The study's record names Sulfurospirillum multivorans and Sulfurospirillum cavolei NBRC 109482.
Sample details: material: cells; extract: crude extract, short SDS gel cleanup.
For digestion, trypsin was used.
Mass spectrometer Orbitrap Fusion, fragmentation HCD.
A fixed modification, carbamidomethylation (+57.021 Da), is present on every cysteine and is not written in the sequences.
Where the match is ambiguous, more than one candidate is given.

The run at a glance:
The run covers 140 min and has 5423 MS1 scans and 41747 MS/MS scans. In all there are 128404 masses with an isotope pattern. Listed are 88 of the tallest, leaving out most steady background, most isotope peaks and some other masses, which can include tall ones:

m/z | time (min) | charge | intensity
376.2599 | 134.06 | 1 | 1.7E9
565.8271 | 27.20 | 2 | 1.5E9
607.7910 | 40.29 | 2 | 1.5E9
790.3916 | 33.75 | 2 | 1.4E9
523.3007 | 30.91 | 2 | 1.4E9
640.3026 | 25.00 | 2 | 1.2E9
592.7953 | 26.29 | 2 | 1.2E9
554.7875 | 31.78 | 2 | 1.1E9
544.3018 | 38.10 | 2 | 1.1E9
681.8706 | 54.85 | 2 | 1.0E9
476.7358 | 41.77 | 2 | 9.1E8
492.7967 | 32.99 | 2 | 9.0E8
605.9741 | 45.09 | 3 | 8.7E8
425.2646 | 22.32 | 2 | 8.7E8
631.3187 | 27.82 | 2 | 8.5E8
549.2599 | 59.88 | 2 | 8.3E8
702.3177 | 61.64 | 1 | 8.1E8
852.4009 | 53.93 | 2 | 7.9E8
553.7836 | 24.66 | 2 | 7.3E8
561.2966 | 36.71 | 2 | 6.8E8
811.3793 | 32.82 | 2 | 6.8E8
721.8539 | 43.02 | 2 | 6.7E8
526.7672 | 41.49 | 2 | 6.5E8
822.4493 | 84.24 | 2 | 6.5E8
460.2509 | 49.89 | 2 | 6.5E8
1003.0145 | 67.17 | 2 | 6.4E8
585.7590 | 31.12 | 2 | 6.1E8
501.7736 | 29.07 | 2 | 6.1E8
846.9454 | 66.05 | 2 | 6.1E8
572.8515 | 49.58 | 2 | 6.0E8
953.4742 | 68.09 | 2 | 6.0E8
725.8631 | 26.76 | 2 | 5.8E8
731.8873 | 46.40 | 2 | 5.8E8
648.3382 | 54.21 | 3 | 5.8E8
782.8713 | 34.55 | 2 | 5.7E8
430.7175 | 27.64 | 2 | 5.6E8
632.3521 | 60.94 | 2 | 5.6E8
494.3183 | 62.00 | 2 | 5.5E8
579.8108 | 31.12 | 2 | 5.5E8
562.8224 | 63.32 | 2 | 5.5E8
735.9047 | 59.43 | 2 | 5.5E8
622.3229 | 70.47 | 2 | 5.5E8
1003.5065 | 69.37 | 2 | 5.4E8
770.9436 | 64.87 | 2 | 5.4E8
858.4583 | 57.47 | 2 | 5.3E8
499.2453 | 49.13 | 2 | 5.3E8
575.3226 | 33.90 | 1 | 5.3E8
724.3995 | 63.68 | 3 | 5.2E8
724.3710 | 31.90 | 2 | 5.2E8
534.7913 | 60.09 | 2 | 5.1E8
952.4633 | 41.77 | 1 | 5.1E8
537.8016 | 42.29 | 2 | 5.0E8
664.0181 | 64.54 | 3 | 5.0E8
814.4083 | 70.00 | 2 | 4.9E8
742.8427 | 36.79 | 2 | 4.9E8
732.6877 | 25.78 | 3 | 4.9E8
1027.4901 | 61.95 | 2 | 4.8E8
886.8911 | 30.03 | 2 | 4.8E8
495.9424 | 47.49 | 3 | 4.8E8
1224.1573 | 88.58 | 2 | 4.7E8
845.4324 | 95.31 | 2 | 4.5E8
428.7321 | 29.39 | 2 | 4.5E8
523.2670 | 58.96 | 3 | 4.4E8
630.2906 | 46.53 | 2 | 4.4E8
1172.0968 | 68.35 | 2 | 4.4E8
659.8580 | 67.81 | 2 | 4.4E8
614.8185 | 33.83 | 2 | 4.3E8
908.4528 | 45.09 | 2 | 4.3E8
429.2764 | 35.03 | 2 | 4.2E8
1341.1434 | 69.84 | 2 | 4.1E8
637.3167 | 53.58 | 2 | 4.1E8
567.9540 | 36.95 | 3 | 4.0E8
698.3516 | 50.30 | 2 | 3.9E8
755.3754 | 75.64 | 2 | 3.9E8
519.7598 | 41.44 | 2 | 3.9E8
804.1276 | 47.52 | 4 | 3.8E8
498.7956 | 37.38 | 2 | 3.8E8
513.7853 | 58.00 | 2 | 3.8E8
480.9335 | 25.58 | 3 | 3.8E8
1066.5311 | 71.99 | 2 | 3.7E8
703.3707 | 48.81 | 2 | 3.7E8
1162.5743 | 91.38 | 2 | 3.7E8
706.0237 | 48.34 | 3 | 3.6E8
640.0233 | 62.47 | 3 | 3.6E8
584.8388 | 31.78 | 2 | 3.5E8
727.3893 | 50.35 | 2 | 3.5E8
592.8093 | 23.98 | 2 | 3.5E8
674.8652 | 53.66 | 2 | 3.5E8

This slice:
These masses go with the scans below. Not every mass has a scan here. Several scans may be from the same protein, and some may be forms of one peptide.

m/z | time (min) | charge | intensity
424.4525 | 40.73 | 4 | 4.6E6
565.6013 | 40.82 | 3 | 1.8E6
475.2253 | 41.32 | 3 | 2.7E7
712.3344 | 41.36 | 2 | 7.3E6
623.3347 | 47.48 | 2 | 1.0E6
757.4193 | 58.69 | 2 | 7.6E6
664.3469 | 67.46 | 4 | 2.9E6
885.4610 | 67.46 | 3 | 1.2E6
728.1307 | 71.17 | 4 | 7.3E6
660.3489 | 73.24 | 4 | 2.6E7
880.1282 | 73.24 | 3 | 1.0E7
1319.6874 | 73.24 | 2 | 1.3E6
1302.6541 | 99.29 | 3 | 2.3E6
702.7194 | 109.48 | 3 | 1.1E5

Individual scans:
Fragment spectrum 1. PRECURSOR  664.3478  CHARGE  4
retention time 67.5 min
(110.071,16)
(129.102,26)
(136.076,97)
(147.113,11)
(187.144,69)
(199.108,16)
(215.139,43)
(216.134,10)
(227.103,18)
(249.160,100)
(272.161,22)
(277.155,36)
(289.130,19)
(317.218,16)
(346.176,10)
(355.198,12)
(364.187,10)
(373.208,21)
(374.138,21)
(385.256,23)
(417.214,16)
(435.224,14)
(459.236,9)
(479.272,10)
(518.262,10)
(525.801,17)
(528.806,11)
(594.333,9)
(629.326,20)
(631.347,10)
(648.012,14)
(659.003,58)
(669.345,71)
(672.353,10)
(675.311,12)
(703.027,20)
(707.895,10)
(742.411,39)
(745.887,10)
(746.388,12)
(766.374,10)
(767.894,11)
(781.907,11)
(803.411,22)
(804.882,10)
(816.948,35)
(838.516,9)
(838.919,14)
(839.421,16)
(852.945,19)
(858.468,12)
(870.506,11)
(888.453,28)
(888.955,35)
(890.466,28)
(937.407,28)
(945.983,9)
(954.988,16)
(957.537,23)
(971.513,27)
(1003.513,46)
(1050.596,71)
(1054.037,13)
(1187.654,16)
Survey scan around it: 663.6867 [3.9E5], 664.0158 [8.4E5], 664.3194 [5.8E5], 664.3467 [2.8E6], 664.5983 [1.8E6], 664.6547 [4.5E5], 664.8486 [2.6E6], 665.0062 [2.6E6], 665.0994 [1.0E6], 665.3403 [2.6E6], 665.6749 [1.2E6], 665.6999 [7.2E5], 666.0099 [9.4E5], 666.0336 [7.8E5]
Identified fragments: 110.071 H immonium | 129.102 y1-H2O | 136.076 Y immonium | 147.113 y1 | 187.144 int. IT-CO | 199.108 int. TP | 215.139 int. IT | 227.103 int. PE | 249.160 a2 | 272.161 int. LSA | 277.155 b2 | 317.218 y3 | 346.176 b3-H2O | 364.187 b3 | 373.208 int. SAIT | 374.138 int. PEM(ox) | 417.214 b4-H2O | 435.224 b4 | 525.801 y10^2 | 594.333 y11^2 | 631.347 b6-H2O | 669.345 y18^3 | 703.027 y19^3 | 707.895 y13^2 | 816.948 y15^2 | 838.516 y8 | 858.468 y16-CH4SO^2 | 890.466 y16^2 | 945.983 y17-H2O^2 | 954.988 y17^2 | 971.513 y18-CH4SO^2 | 1003.513 y18^2 | 1050.596 y10 | 1054.037 y19^2 | 1187.654 y11
Best hit: YLSAITPEM(ox)FANIHPDLALSHGIK (confidence 0.99)

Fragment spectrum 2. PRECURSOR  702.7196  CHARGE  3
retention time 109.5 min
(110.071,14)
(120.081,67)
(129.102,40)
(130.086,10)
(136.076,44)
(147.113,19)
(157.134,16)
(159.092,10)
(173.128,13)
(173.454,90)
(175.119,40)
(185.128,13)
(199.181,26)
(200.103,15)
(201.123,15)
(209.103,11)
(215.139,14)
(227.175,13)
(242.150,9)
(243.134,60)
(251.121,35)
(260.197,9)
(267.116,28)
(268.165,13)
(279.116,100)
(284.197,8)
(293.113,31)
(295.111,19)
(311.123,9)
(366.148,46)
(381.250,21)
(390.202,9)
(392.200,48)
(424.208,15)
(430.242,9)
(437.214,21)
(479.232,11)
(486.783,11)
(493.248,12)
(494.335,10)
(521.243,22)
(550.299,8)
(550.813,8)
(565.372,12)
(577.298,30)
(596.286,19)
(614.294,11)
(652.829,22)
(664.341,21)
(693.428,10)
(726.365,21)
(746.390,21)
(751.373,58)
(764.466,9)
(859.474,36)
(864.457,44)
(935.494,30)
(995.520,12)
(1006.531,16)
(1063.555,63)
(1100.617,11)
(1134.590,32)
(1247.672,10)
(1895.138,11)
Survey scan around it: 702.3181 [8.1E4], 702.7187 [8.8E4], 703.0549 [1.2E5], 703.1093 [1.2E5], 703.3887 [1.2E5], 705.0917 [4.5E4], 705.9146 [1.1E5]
Identified fragments: 120.081 F immonium | 136.076 Y immonium | 157.134 int. AL-CO | 173.128 int. LS-CO | 175.119 y1 | 185.128 int. AL | 199.181 int. II-CO | 200.103 int. AGA | 201.123 int. LS | 227.175 int. II | 242.150 int. IAG | 267.116 a2 | 268.165 int. PIG | 284.197 int. IGI | 295.111 b2 | 366.148 b3 | 381.250 int. LPIG | 437.214 y3 | 479.232 b4 | 494.335 int. PIGII | 550.299 y4 | 565.372 int. PIGIIA | 664.341 y5 | 746.390 b7 | 751.373 y6 | 859.474 b8 | 864.457 y7 | 935.494 y8 | 1006.531 y9 | 1063.555 y10 | 1100.617 b11 | 1134.590 y11 | 1247.672 y12
Best hit: MYALPIGIIAGAALSNIFDR (confidence 0.99)

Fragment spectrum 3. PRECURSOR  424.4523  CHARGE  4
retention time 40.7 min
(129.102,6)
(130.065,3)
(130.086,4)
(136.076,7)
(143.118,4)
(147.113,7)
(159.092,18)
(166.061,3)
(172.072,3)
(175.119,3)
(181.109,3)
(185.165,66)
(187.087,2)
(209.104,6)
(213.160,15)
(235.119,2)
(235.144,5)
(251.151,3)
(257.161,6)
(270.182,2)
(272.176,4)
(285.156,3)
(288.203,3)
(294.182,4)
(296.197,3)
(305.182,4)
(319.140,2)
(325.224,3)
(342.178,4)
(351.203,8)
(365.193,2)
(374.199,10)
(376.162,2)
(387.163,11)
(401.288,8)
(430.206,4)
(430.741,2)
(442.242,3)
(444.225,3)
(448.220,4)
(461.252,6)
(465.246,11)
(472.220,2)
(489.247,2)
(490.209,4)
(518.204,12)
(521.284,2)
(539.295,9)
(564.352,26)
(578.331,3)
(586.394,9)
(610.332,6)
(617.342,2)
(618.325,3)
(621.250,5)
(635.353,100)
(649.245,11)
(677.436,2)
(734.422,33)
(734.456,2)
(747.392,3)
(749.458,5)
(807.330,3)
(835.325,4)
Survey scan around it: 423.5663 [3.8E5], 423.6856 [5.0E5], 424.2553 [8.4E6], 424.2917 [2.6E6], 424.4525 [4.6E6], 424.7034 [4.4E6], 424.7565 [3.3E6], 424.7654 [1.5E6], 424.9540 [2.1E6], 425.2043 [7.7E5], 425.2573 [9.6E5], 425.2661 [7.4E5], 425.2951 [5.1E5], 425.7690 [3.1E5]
Identified fragments: 129.102 y1-H2O | 130.086 y1-NH3 | 147.113 y1 | 159.092 W immonium | 305.182 y3 | 365.193 y7-H2O^2 | 374.199 y7^2 | 387.163 b3 | 430.741 y8^2 | 442.242 y4 | 490.209 a4 | 518.204 b4 | 521.284 y5-H2O | 539.295 y5 | 610.332 y6 | 621.250 a5 | 649.245 b5 | 747.392 y7 | 807.330 a6 | 835.325 b6
Best hit: DRDMMWIHAPHGTK (confidence 0.99)
Probably mixed in: GGGLYIIR, charge 2, m/z 424.75; its peaks: 172.072 b3 | 175.119 y1 | 285.156 b4 | 288.203 y2 | 401.288 y3 | 448.220 b5 | 564.352 y4 | 677.436 y5 | 734.456 y6

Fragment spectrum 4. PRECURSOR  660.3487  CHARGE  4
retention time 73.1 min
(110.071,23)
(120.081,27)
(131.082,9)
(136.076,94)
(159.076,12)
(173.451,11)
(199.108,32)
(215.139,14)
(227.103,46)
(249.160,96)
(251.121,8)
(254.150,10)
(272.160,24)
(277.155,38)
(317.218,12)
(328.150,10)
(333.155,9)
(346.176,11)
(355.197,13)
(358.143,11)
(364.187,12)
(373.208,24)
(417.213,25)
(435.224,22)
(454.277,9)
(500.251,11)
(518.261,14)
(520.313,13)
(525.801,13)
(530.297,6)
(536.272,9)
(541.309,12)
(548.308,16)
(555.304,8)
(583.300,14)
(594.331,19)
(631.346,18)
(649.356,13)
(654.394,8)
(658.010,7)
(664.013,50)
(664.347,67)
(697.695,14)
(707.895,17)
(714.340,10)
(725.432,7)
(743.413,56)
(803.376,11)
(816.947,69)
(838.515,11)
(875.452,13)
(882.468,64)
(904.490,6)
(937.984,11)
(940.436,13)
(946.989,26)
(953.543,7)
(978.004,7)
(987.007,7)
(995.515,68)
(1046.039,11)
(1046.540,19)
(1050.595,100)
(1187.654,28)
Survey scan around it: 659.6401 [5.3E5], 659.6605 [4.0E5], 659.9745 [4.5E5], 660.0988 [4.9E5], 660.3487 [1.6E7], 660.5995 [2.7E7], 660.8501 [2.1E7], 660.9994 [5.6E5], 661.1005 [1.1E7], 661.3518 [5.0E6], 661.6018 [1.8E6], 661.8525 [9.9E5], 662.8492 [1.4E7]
Compared with scan 1, the neutral mass is about 16.00 Da lighter. Shared peaks include that scan's y3, y8, y10, y10^2, y11, y11^2, y13^2 and y15^2. Shifted by that mass, divided by the ion's charge: that scan's y16^2 to 882.468, y17^2 to 946.989, y18^2 to 995.515, y18^3 to 664.013, y19^2 to 1046.039.
Identified fragments: 110.071 H immonium | 120.081 F immonium | 131.082 int. SA-CO | 136.076 Y immonium | 159.076 int. SA | 199.108 int. TP | 215.139 int. IT | 227.103 int. PE | 249.160 a2 | 254.150 int. LSA-H2O | 272.160 int. LSA | 277.155 b2 | 317.218 y3 | 328.150 int. TPE | 333.155 int. FAN | 346.176 b3-H2O | 358.143 int. PEM | 364.187 b3 | 373.208 int. SAIT | 417.213 b4-H2O | 435.224 b4 | 454.277 y4 | 520.313 a5 | 525.801 y10^2 | 530.297 b5-H2O | 541.309 y5 | 548.308 b5 | 594.331 y11^2 | 631.346 b6-H2O | 649.356 b6 | 654.394 y6 | 664.013 y18^3 | 664.347 y18^3 iso1 | 697.695 y19^3 | 707.895 y13^2 | 725.432 y7 | 743.413 y14^2 | 816.947 y15^2 | 838.515 y8 | 875.452 b8 | 882.468 y16^2 | 937.984 y17-H2O^2 | 946.989 y17^2 | 953.543 y9 | 987.007 y18-NH3^2 | 995.515 y18^2 | 1046.039 y19^2 | 1046.540 y19^2 iso1 | 1050.595 y10 | 1187.654 y11
Best hit: YLSAITPEMFANIHPDLALSHGIK (confidence 0.99)

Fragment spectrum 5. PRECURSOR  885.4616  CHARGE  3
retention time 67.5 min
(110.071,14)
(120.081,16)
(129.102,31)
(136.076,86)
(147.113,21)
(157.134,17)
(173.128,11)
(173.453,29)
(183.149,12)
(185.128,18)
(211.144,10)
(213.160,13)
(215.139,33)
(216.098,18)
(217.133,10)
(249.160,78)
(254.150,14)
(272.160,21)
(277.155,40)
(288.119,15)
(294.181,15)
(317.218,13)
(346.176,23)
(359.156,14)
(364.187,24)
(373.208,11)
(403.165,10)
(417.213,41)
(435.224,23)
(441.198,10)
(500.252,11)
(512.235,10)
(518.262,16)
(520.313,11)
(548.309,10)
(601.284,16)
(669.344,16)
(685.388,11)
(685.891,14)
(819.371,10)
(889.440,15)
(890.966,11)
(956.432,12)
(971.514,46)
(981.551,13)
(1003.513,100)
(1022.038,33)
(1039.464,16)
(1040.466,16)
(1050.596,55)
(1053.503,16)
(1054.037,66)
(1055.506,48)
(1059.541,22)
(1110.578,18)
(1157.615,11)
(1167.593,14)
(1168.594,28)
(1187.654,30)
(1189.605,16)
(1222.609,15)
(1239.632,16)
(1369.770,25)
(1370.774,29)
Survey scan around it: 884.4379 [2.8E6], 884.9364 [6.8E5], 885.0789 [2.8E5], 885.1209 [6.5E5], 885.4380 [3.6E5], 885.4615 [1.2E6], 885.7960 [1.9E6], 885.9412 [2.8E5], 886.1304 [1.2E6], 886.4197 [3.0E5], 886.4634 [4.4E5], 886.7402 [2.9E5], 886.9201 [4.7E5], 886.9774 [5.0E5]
Same neutral mass as scan 1, at another charge and at about the same time. Shared peaks include scan 1's b3, b4, y1, y3, y10, y11, y18^2 and y19^2.
Identified fragments: 110.071 H immonium | 120.081 F immonium | 129.102 y1-H2O | 136.076 Y immonium | 147.113 y1 | 157.134 int. AI-CO | 185.128 int. AI | 215.139 int. IT | 249.160 a2 | 254.150 int. LSA-H2O | 272.160 int. LSA | 277.155 b2 | 317.218 y3 | 346.176 b3-H2O | 364.187 b3 | 373.208 int. SAIT | 417.213 b4-H2O | 435.224 b4 | 520.313 a5 | 548.309 b5 | 971.514 y18-CH4SO^2 | 1003.513 y18^2 | 1022.038 y19-CH4SO^2 | 1050.596 y10 | 1054.037 y19^2 | 1110.578 y20^2 | 1157.615 y22-CH4SO^2 | 1187.654 y11 | 1189.605 y22^2
Best hit: YLSAITPEM(ox)FANIHPDLALSHGIK (confidence 0.90)
Probably mixed in: ECLFYGLGADGTVGANK, charge 2, m/z 886.42; its peaks: 403.165 b3 | 889.440 y10 | 1059.541 y12 | 1222.609 y13

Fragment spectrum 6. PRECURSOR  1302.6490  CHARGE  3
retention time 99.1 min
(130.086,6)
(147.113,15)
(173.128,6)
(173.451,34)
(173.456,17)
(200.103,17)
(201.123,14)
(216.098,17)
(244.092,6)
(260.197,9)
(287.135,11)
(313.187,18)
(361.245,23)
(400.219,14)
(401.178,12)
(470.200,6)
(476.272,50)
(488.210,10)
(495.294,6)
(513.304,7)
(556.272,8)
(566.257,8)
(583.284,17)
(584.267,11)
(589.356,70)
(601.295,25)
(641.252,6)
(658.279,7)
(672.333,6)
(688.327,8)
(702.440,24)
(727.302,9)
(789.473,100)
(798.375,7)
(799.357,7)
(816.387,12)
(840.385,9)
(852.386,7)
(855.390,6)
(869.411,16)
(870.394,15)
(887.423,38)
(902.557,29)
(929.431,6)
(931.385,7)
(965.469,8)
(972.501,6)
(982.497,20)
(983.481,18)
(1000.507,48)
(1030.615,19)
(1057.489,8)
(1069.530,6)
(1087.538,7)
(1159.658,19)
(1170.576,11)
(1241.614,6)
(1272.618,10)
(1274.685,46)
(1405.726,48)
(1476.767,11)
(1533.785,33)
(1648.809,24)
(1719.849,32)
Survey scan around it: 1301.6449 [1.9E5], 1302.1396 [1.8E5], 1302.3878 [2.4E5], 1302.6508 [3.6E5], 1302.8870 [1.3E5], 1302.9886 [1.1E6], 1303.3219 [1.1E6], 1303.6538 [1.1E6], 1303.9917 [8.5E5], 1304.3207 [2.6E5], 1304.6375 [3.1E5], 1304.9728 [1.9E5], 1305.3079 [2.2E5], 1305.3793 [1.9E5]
Identified fragments: -
Best hit: no reliable match

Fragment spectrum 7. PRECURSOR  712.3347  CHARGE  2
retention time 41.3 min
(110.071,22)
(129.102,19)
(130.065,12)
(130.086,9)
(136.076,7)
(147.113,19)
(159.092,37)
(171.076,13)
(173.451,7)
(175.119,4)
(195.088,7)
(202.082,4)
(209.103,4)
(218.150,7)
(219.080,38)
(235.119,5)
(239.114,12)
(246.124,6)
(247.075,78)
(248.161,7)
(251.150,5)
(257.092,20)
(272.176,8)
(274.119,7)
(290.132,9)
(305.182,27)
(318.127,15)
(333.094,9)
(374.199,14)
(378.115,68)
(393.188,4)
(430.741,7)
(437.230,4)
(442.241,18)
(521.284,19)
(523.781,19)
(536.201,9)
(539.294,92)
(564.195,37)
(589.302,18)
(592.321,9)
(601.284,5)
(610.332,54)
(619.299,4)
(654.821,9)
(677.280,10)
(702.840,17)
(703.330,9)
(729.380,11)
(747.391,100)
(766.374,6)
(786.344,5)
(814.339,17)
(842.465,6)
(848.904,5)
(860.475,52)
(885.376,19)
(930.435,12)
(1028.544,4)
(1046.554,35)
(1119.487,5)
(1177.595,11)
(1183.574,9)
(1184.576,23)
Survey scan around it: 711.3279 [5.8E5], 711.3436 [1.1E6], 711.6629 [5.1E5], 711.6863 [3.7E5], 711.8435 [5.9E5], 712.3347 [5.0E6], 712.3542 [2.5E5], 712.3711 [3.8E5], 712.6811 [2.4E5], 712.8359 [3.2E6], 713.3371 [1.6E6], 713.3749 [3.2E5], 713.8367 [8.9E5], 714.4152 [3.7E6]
Against scan 3, this peptide measures about 271.13 Da lighter. Shared peaks include scan 3's y1, y3, y4, y5, y6, y7, y7^2 and y8^2. Moved by the same mass: scan 3's b4 to 247.075 (b2 here), b5 to 378.115 (b3 here), b6 to 564.195 (b4 here).
Identified fragments: 110.071 H immonium | 129.102 y1-H2O | 130.086 y1-NH3 | 147.113 y1 | 159.092 W immonium | 195.088 int. HG | 209.103 int. HA | 219.080 a2 | 235.119 int. PH | 247.075 b2 | 248.161 y2 | 251.150 int. IH | 290.132 int. MW-CO | 305.182 y3 | 318.127 int. MW | 374.199 y7^2 | 378.115 b3 | 393.188 int. PHGT | 430.741 y8^2 | 437.230 int. WIH | 442.241 y4 | 521.284 y5-H2O | 523.781 y9^2 | 536.201 a4 | 539.294 y5 | 564.195 b4 | 589.302 y10^2 | 592.321 y6-H2O | 610.332 y6 | 654.821 y11^2 | 677.280 b5 | 703.330 prec-H2O^2 | 729.380 y7-H2O | 747.391 y7 | 786.344 a6 | 814.339 b6 | 842.465 y8-H2O | 860.475 y8 | 885.376 b7 | 1028.544 y9-H2O | 1046.554 y9 | 1119.487 b9 | 1177.595 y10
Best hit: DMMWIHAPHGTK (confidence 0.99)

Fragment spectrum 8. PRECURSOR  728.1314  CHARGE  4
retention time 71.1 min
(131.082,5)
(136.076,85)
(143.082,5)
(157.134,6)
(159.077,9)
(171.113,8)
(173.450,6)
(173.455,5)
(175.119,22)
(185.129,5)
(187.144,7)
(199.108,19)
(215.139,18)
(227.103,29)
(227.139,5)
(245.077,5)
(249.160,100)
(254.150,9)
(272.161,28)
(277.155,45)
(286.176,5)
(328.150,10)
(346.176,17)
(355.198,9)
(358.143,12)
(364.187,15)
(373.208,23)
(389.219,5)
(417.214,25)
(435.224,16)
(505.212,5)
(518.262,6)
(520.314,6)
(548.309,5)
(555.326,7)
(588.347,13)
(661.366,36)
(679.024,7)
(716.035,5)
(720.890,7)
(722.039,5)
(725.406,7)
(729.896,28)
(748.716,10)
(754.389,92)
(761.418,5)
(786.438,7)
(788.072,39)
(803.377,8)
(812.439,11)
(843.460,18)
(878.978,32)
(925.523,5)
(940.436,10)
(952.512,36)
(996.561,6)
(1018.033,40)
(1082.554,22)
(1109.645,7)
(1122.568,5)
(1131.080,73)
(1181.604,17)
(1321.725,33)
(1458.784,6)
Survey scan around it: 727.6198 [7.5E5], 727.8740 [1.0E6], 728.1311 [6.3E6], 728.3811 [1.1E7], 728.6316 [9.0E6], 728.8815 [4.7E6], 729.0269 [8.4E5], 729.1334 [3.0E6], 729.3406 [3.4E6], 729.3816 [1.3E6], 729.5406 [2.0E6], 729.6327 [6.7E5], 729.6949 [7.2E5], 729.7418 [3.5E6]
Against scan 4, the neutral mass is about 271.13 Da heavier. The peaks in common include that scan's b2, b3, b4 and b5. Shifted by that mass: that scan's y3 to 588.347 (y5 here), y4 to 725.406 (y6 here), y5 to 812.439 (y7 here), y6 to 925.523 (y8 here), y7 to 996.561 (y9 here).
Identified fragments: 131.082 int. SA-CO | 136.076 Y immonium | 157.134 int. AI-CO | 159.077 int. SA | 171.113 int. GI | 175.119 y1 | 185.129 int. AI | 187.144 int. IT-CO | 199.108 int. TP | 215.139 int. IT | 227.103 int. PE | 249.160 a2 | 254.150 int. LSA-H2O | 272.161 int. LSA | 277.155 b2 | 286.176 int. AIT | 328.150 int. TPE | 346.176 b3-H2O | 358.143 int. PEM | 364.187 b3 | 373.208 int. SAIT | 417.214 b4-H2O | 435.224 b4 | 505.212 int. PEMF | 520.314 a5 | 548.309 b5 | 555.326 y10^2 | 588.347 y5 | 661.366 y12^2 | 679.024 y18^3 | 720.890 y13-H2O^2 | 722.039 y19^3 | 725.406 y6 | 729.896 y13^2 | 754.389 y20^3 | 786.438 y14^2 | 788.072 y21^3 | 812.439 y7 | 843.460 y15^2 | 878.978 y16^2 | 925.523 y8 | 952.512 y17^2 | 996.561 y9 | 1018.033 y18^2 | 1082.554 y19^2 | 1109.645 y10 | 1122.568 y20-NH3^2 | 1131.080 y20^2 | 1181.604 y21^2 | 1321.725 y12 | 1458.784 y13
Best hit: YLSAITPEMFANIHPDLALSHGIKDR (confidence 0.99)

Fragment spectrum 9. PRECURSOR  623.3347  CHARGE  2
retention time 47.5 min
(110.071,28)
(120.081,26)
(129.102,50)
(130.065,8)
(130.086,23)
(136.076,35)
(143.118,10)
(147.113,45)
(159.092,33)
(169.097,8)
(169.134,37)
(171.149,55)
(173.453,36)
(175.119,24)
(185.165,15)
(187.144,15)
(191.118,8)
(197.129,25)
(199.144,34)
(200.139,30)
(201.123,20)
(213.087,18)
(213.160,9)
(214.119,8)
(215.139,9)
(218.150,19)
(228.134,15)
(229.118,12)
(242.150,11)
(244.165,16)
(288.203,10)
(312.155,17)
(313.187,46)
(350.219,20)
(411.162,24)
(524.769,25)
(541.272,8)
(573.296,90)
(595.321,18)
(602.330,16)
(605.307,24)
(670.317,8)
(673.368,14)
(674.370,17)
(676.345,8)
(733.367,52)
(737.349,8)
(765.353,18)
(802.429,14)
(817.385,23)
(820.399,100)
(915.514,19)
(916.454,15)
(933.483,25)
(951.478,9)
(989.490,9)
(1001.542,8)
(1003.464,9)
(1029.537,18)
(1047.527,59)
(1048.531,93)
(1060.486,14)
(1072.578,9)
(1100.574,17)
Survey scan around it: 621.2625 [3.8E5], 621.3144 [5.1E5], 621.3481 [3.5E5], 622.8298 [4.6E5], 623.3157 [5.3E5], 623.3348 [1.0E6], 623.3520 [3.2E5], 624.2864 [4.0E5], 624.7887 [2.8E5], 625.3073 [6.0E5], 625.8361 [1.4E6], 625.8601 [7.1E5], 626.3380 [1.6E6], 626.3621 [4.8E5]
Identified fragments: 171.149 a2 | 175.119 y1 | 199.144 b2 | 313.187 b3 | 605.307 y5 | 676.345 y6 | 733.367 y7 | 820.399 y8 | 916.454 y9-NH3 | 933.483 y9 | 1047.527 y10
Best hit: VVNLSGAGMLER (confidence 0.99)
Probably mixed in: WGWFEGEHAK, charge 2, m/z 623.79; its peaks: 147.113 y1 | 218.150 y2 | 541.272 y5 | 670.317 y6 | 817.385 y7 | 1003.464 y8 | 1060.486 y9

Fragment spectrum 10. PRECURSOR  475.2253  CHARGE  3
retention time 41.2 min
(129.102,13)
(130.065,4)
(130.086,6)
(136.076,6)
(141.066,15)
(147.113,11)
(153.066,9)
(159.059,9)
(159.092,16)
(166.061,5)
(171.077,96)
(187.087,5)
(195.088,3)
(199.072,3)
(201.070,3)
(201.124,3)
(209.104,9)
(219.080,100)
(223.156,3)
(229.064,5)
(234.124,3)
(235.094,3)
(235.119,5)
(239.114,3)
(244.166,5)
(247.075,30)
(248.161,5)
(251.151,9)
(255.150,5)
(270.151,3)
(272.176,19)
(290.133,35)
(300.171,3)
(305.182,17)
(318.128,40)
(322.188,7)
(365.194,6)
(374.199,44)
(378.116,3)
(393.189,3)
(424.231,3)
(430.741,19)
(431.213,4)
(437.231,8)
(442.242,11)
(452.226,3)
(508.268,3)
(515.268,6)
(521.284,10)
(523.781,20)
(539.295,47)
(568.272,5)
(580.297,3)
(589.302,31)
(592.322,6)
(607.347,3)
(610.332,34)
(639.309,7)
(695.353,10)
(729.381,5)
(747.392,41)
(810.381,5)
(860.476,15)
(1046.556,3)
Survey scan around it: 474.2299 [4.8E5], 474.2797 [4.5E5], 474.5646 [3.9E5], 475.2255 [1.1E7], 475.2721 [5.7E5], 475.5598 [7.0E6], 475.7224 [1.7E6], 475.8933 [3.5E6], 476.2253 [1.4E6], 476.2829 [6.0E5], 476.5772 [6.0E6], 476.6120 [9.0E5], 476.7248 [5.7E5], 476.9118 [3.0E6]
Same neutral mass as scan 7, at another charge and at about the same time. Shared peaks include that scan's y6, y7, y7^2, y8, y8^2, y9, y9^2 and y10^2.
Identified fragments: 129.102 y1-H2O | 130.086 y1-NH3 | 147.113 y1 | 159.092 W immonium | 195.088 int. HG | 209.104 int. HA | 219.080 a2 | 223.156 int. IH-CO | 229.064 b2-H2O | 235.119 int. PH | 247.075 b2 | 248.161 y2 | 251.151 int. IH | 270.151 y5^2 | 272.176 int. WI-CO | 290.133 int. MW-CO | 300.171 int. WI | 305.182 y3 | 318.128 int. MW | 322.188 int. IHA | 365.194 y7-H2O^2 | 374.199 y7^2 | 378.116 b3 | 393.189 int. PHGT | 424.231 y4-H2O | 430.741 y8^2 | 431.213 int. MWI | 437.231 int. WIH | 442.242 y4 | 508.268 int. WIHA | 515.268 y9-NH3^2 | 521.284 y5-H2O | 523.781 y9^2 | 539.295 y5 | 568.272 int. MWIH | 580.297 y10-H2O^2 | 589.302 y10^2 | 592.322 y6-H2O | 610.332 y6 | 729.381 y7-H2O | 747.392 y7 | 860.476 y8 | 1046.556 y9
Best hit: DMMWIHAPHGTK (confidence 0.99)

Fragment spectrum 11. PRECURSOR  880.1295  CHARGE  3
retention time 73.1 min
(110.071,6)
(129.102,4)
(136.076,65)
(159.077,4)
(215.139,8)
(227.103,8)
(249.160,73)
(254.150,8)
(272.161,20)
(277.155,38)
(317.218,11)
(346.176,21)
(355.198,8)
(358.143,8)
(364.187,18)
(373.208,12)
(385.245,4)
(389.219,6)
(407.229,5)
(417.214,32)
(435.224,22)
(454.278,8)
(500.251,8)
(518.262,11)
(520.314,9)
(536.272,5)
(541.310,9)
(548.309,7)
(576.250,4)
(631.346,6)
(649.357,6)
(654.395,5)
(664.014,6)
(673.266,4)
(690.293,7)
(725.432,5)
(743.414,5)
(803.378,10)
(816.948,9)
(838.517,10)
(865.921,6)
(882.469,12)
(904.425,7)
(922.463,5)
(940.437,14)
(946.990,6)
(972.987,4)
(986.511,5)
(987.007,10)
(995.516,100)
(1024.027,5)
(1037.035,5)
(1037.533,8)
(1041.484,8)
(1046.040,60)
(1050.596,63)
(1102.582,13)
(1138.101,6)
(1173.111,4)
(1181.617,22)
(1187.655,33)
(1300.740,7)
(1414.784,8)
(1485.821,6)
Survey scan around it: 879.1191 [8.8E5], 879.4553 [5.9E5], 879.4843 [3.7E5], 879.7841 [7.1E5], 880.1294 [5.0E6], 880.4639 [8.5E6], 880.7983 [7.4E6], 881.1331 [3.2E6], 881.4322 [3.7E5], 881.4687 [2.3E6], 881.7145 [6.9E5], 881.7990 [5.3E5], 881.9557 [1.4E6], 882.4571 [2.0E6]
The same neutral mass as scan 4, at another charge and at about the same time. The peaks in common include that scan's y10, y11, y14^2, y15^2, y16^2, y17^2, y18^2 and y19^2.
Identified fragments: 110.071 H immonium | 129.102 y1-H2O | 136.076 Y immonium | 159.077 int. SA | 215.139 int. IT | 227.103 int. PE | 249.160 a2 | 254.150 int. LSA-H2O | 272.161 int. LSA | 277.155 b2 | 317.218 y3 | 346.176 b3-H2O | 358.143 int. PEM | 364.187 b3 | 373.208 int. SAIT | 385.245 int. LSAI | 407.229 a4 | 417.214 b4-H2O | 435.224 b4 | 454.278 y4 | 520.314 a5 | 541.310 y5 | 548.309 b5 | 576.250 int. PEMFA | 631.346 b6-H2O | 649.357 b6 | 654.395 y6 | 690.293 int. PEMFAN | 725.432 y7 | 743.414 y14^2 | 816.948 y15^2 | 838.517 y8 | 882.469 y16^2 | 946.990 y17^2 | 986.511 y18-H2O^2 | 987.007 y18-NH3^2 | 995.516 y18^2 | 1037.035 y19-H2O^2 | 1037.533 y19-NH3^2 | 1046.040 y19^2 | 1050.596 y10 | 1102.582 y20^2 | 1138.101 y21^2 | 1173.111 y22-NH3^2 | 1181.617 y22^2 | 1187.655 y11 | 1300.740 y12 | 1414.784 y13 | 1485.821 y14
Best hit: YLSAITPEMFANIHPDLALSHGIK (confidence 0.99)

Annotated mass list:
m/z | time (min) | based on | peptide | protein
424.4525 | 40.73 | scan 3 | DRDMMWIHAPHGTK | fdhA3
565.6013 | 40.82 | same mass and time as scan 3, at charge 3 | DRDMMWIHAPHGTK | fdhA3
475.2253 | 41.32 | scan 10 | DMMWIHAPHGTK | fdhA3
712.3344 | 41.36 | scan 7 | DMMWIHAPHGTK | fdhA3
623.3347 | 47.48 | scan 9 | VVNLSGAGMLER | fdhA3
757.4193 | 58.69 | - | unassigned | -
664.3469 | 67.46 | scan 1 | YLSAITPEM(ox)FANIHPDLALSHGIK | fdhA3
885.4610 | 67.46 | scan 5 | YLSAITPEM(ox)FANIHPDLALSHGIK | fdhA3
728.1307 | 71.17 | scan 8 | YLSAITPEMFANIHPDLALSHGIKDR | fdhA3
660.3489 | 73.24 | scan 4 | YLSAITPEMFANIHPDLALSHGIK | fdhA3
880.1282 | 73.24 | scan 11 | YLSAITPEMFANIHPDLALSHGIK | fdhA3
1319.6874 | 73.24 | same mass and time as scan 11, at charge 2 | YLSAITPEMFANIHPDLALSHGIK | fdhA3
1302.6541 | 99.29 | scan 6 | unassigned | -
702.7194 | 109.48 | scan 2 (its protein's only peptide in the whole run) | MYALPIGIIAGAALSNIFDR | lspA (rests on one peptide)

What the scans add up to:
- Scans 1, 3, 4, 5, 7, 8, 9, 10 and 11: 5 peptides of Formate dehydrogenase, catalytic subunit alpha FdhA (fdhA3, A0AA86AQU3). These scans cover residues 818-829 and 833-870 of its 945 residues.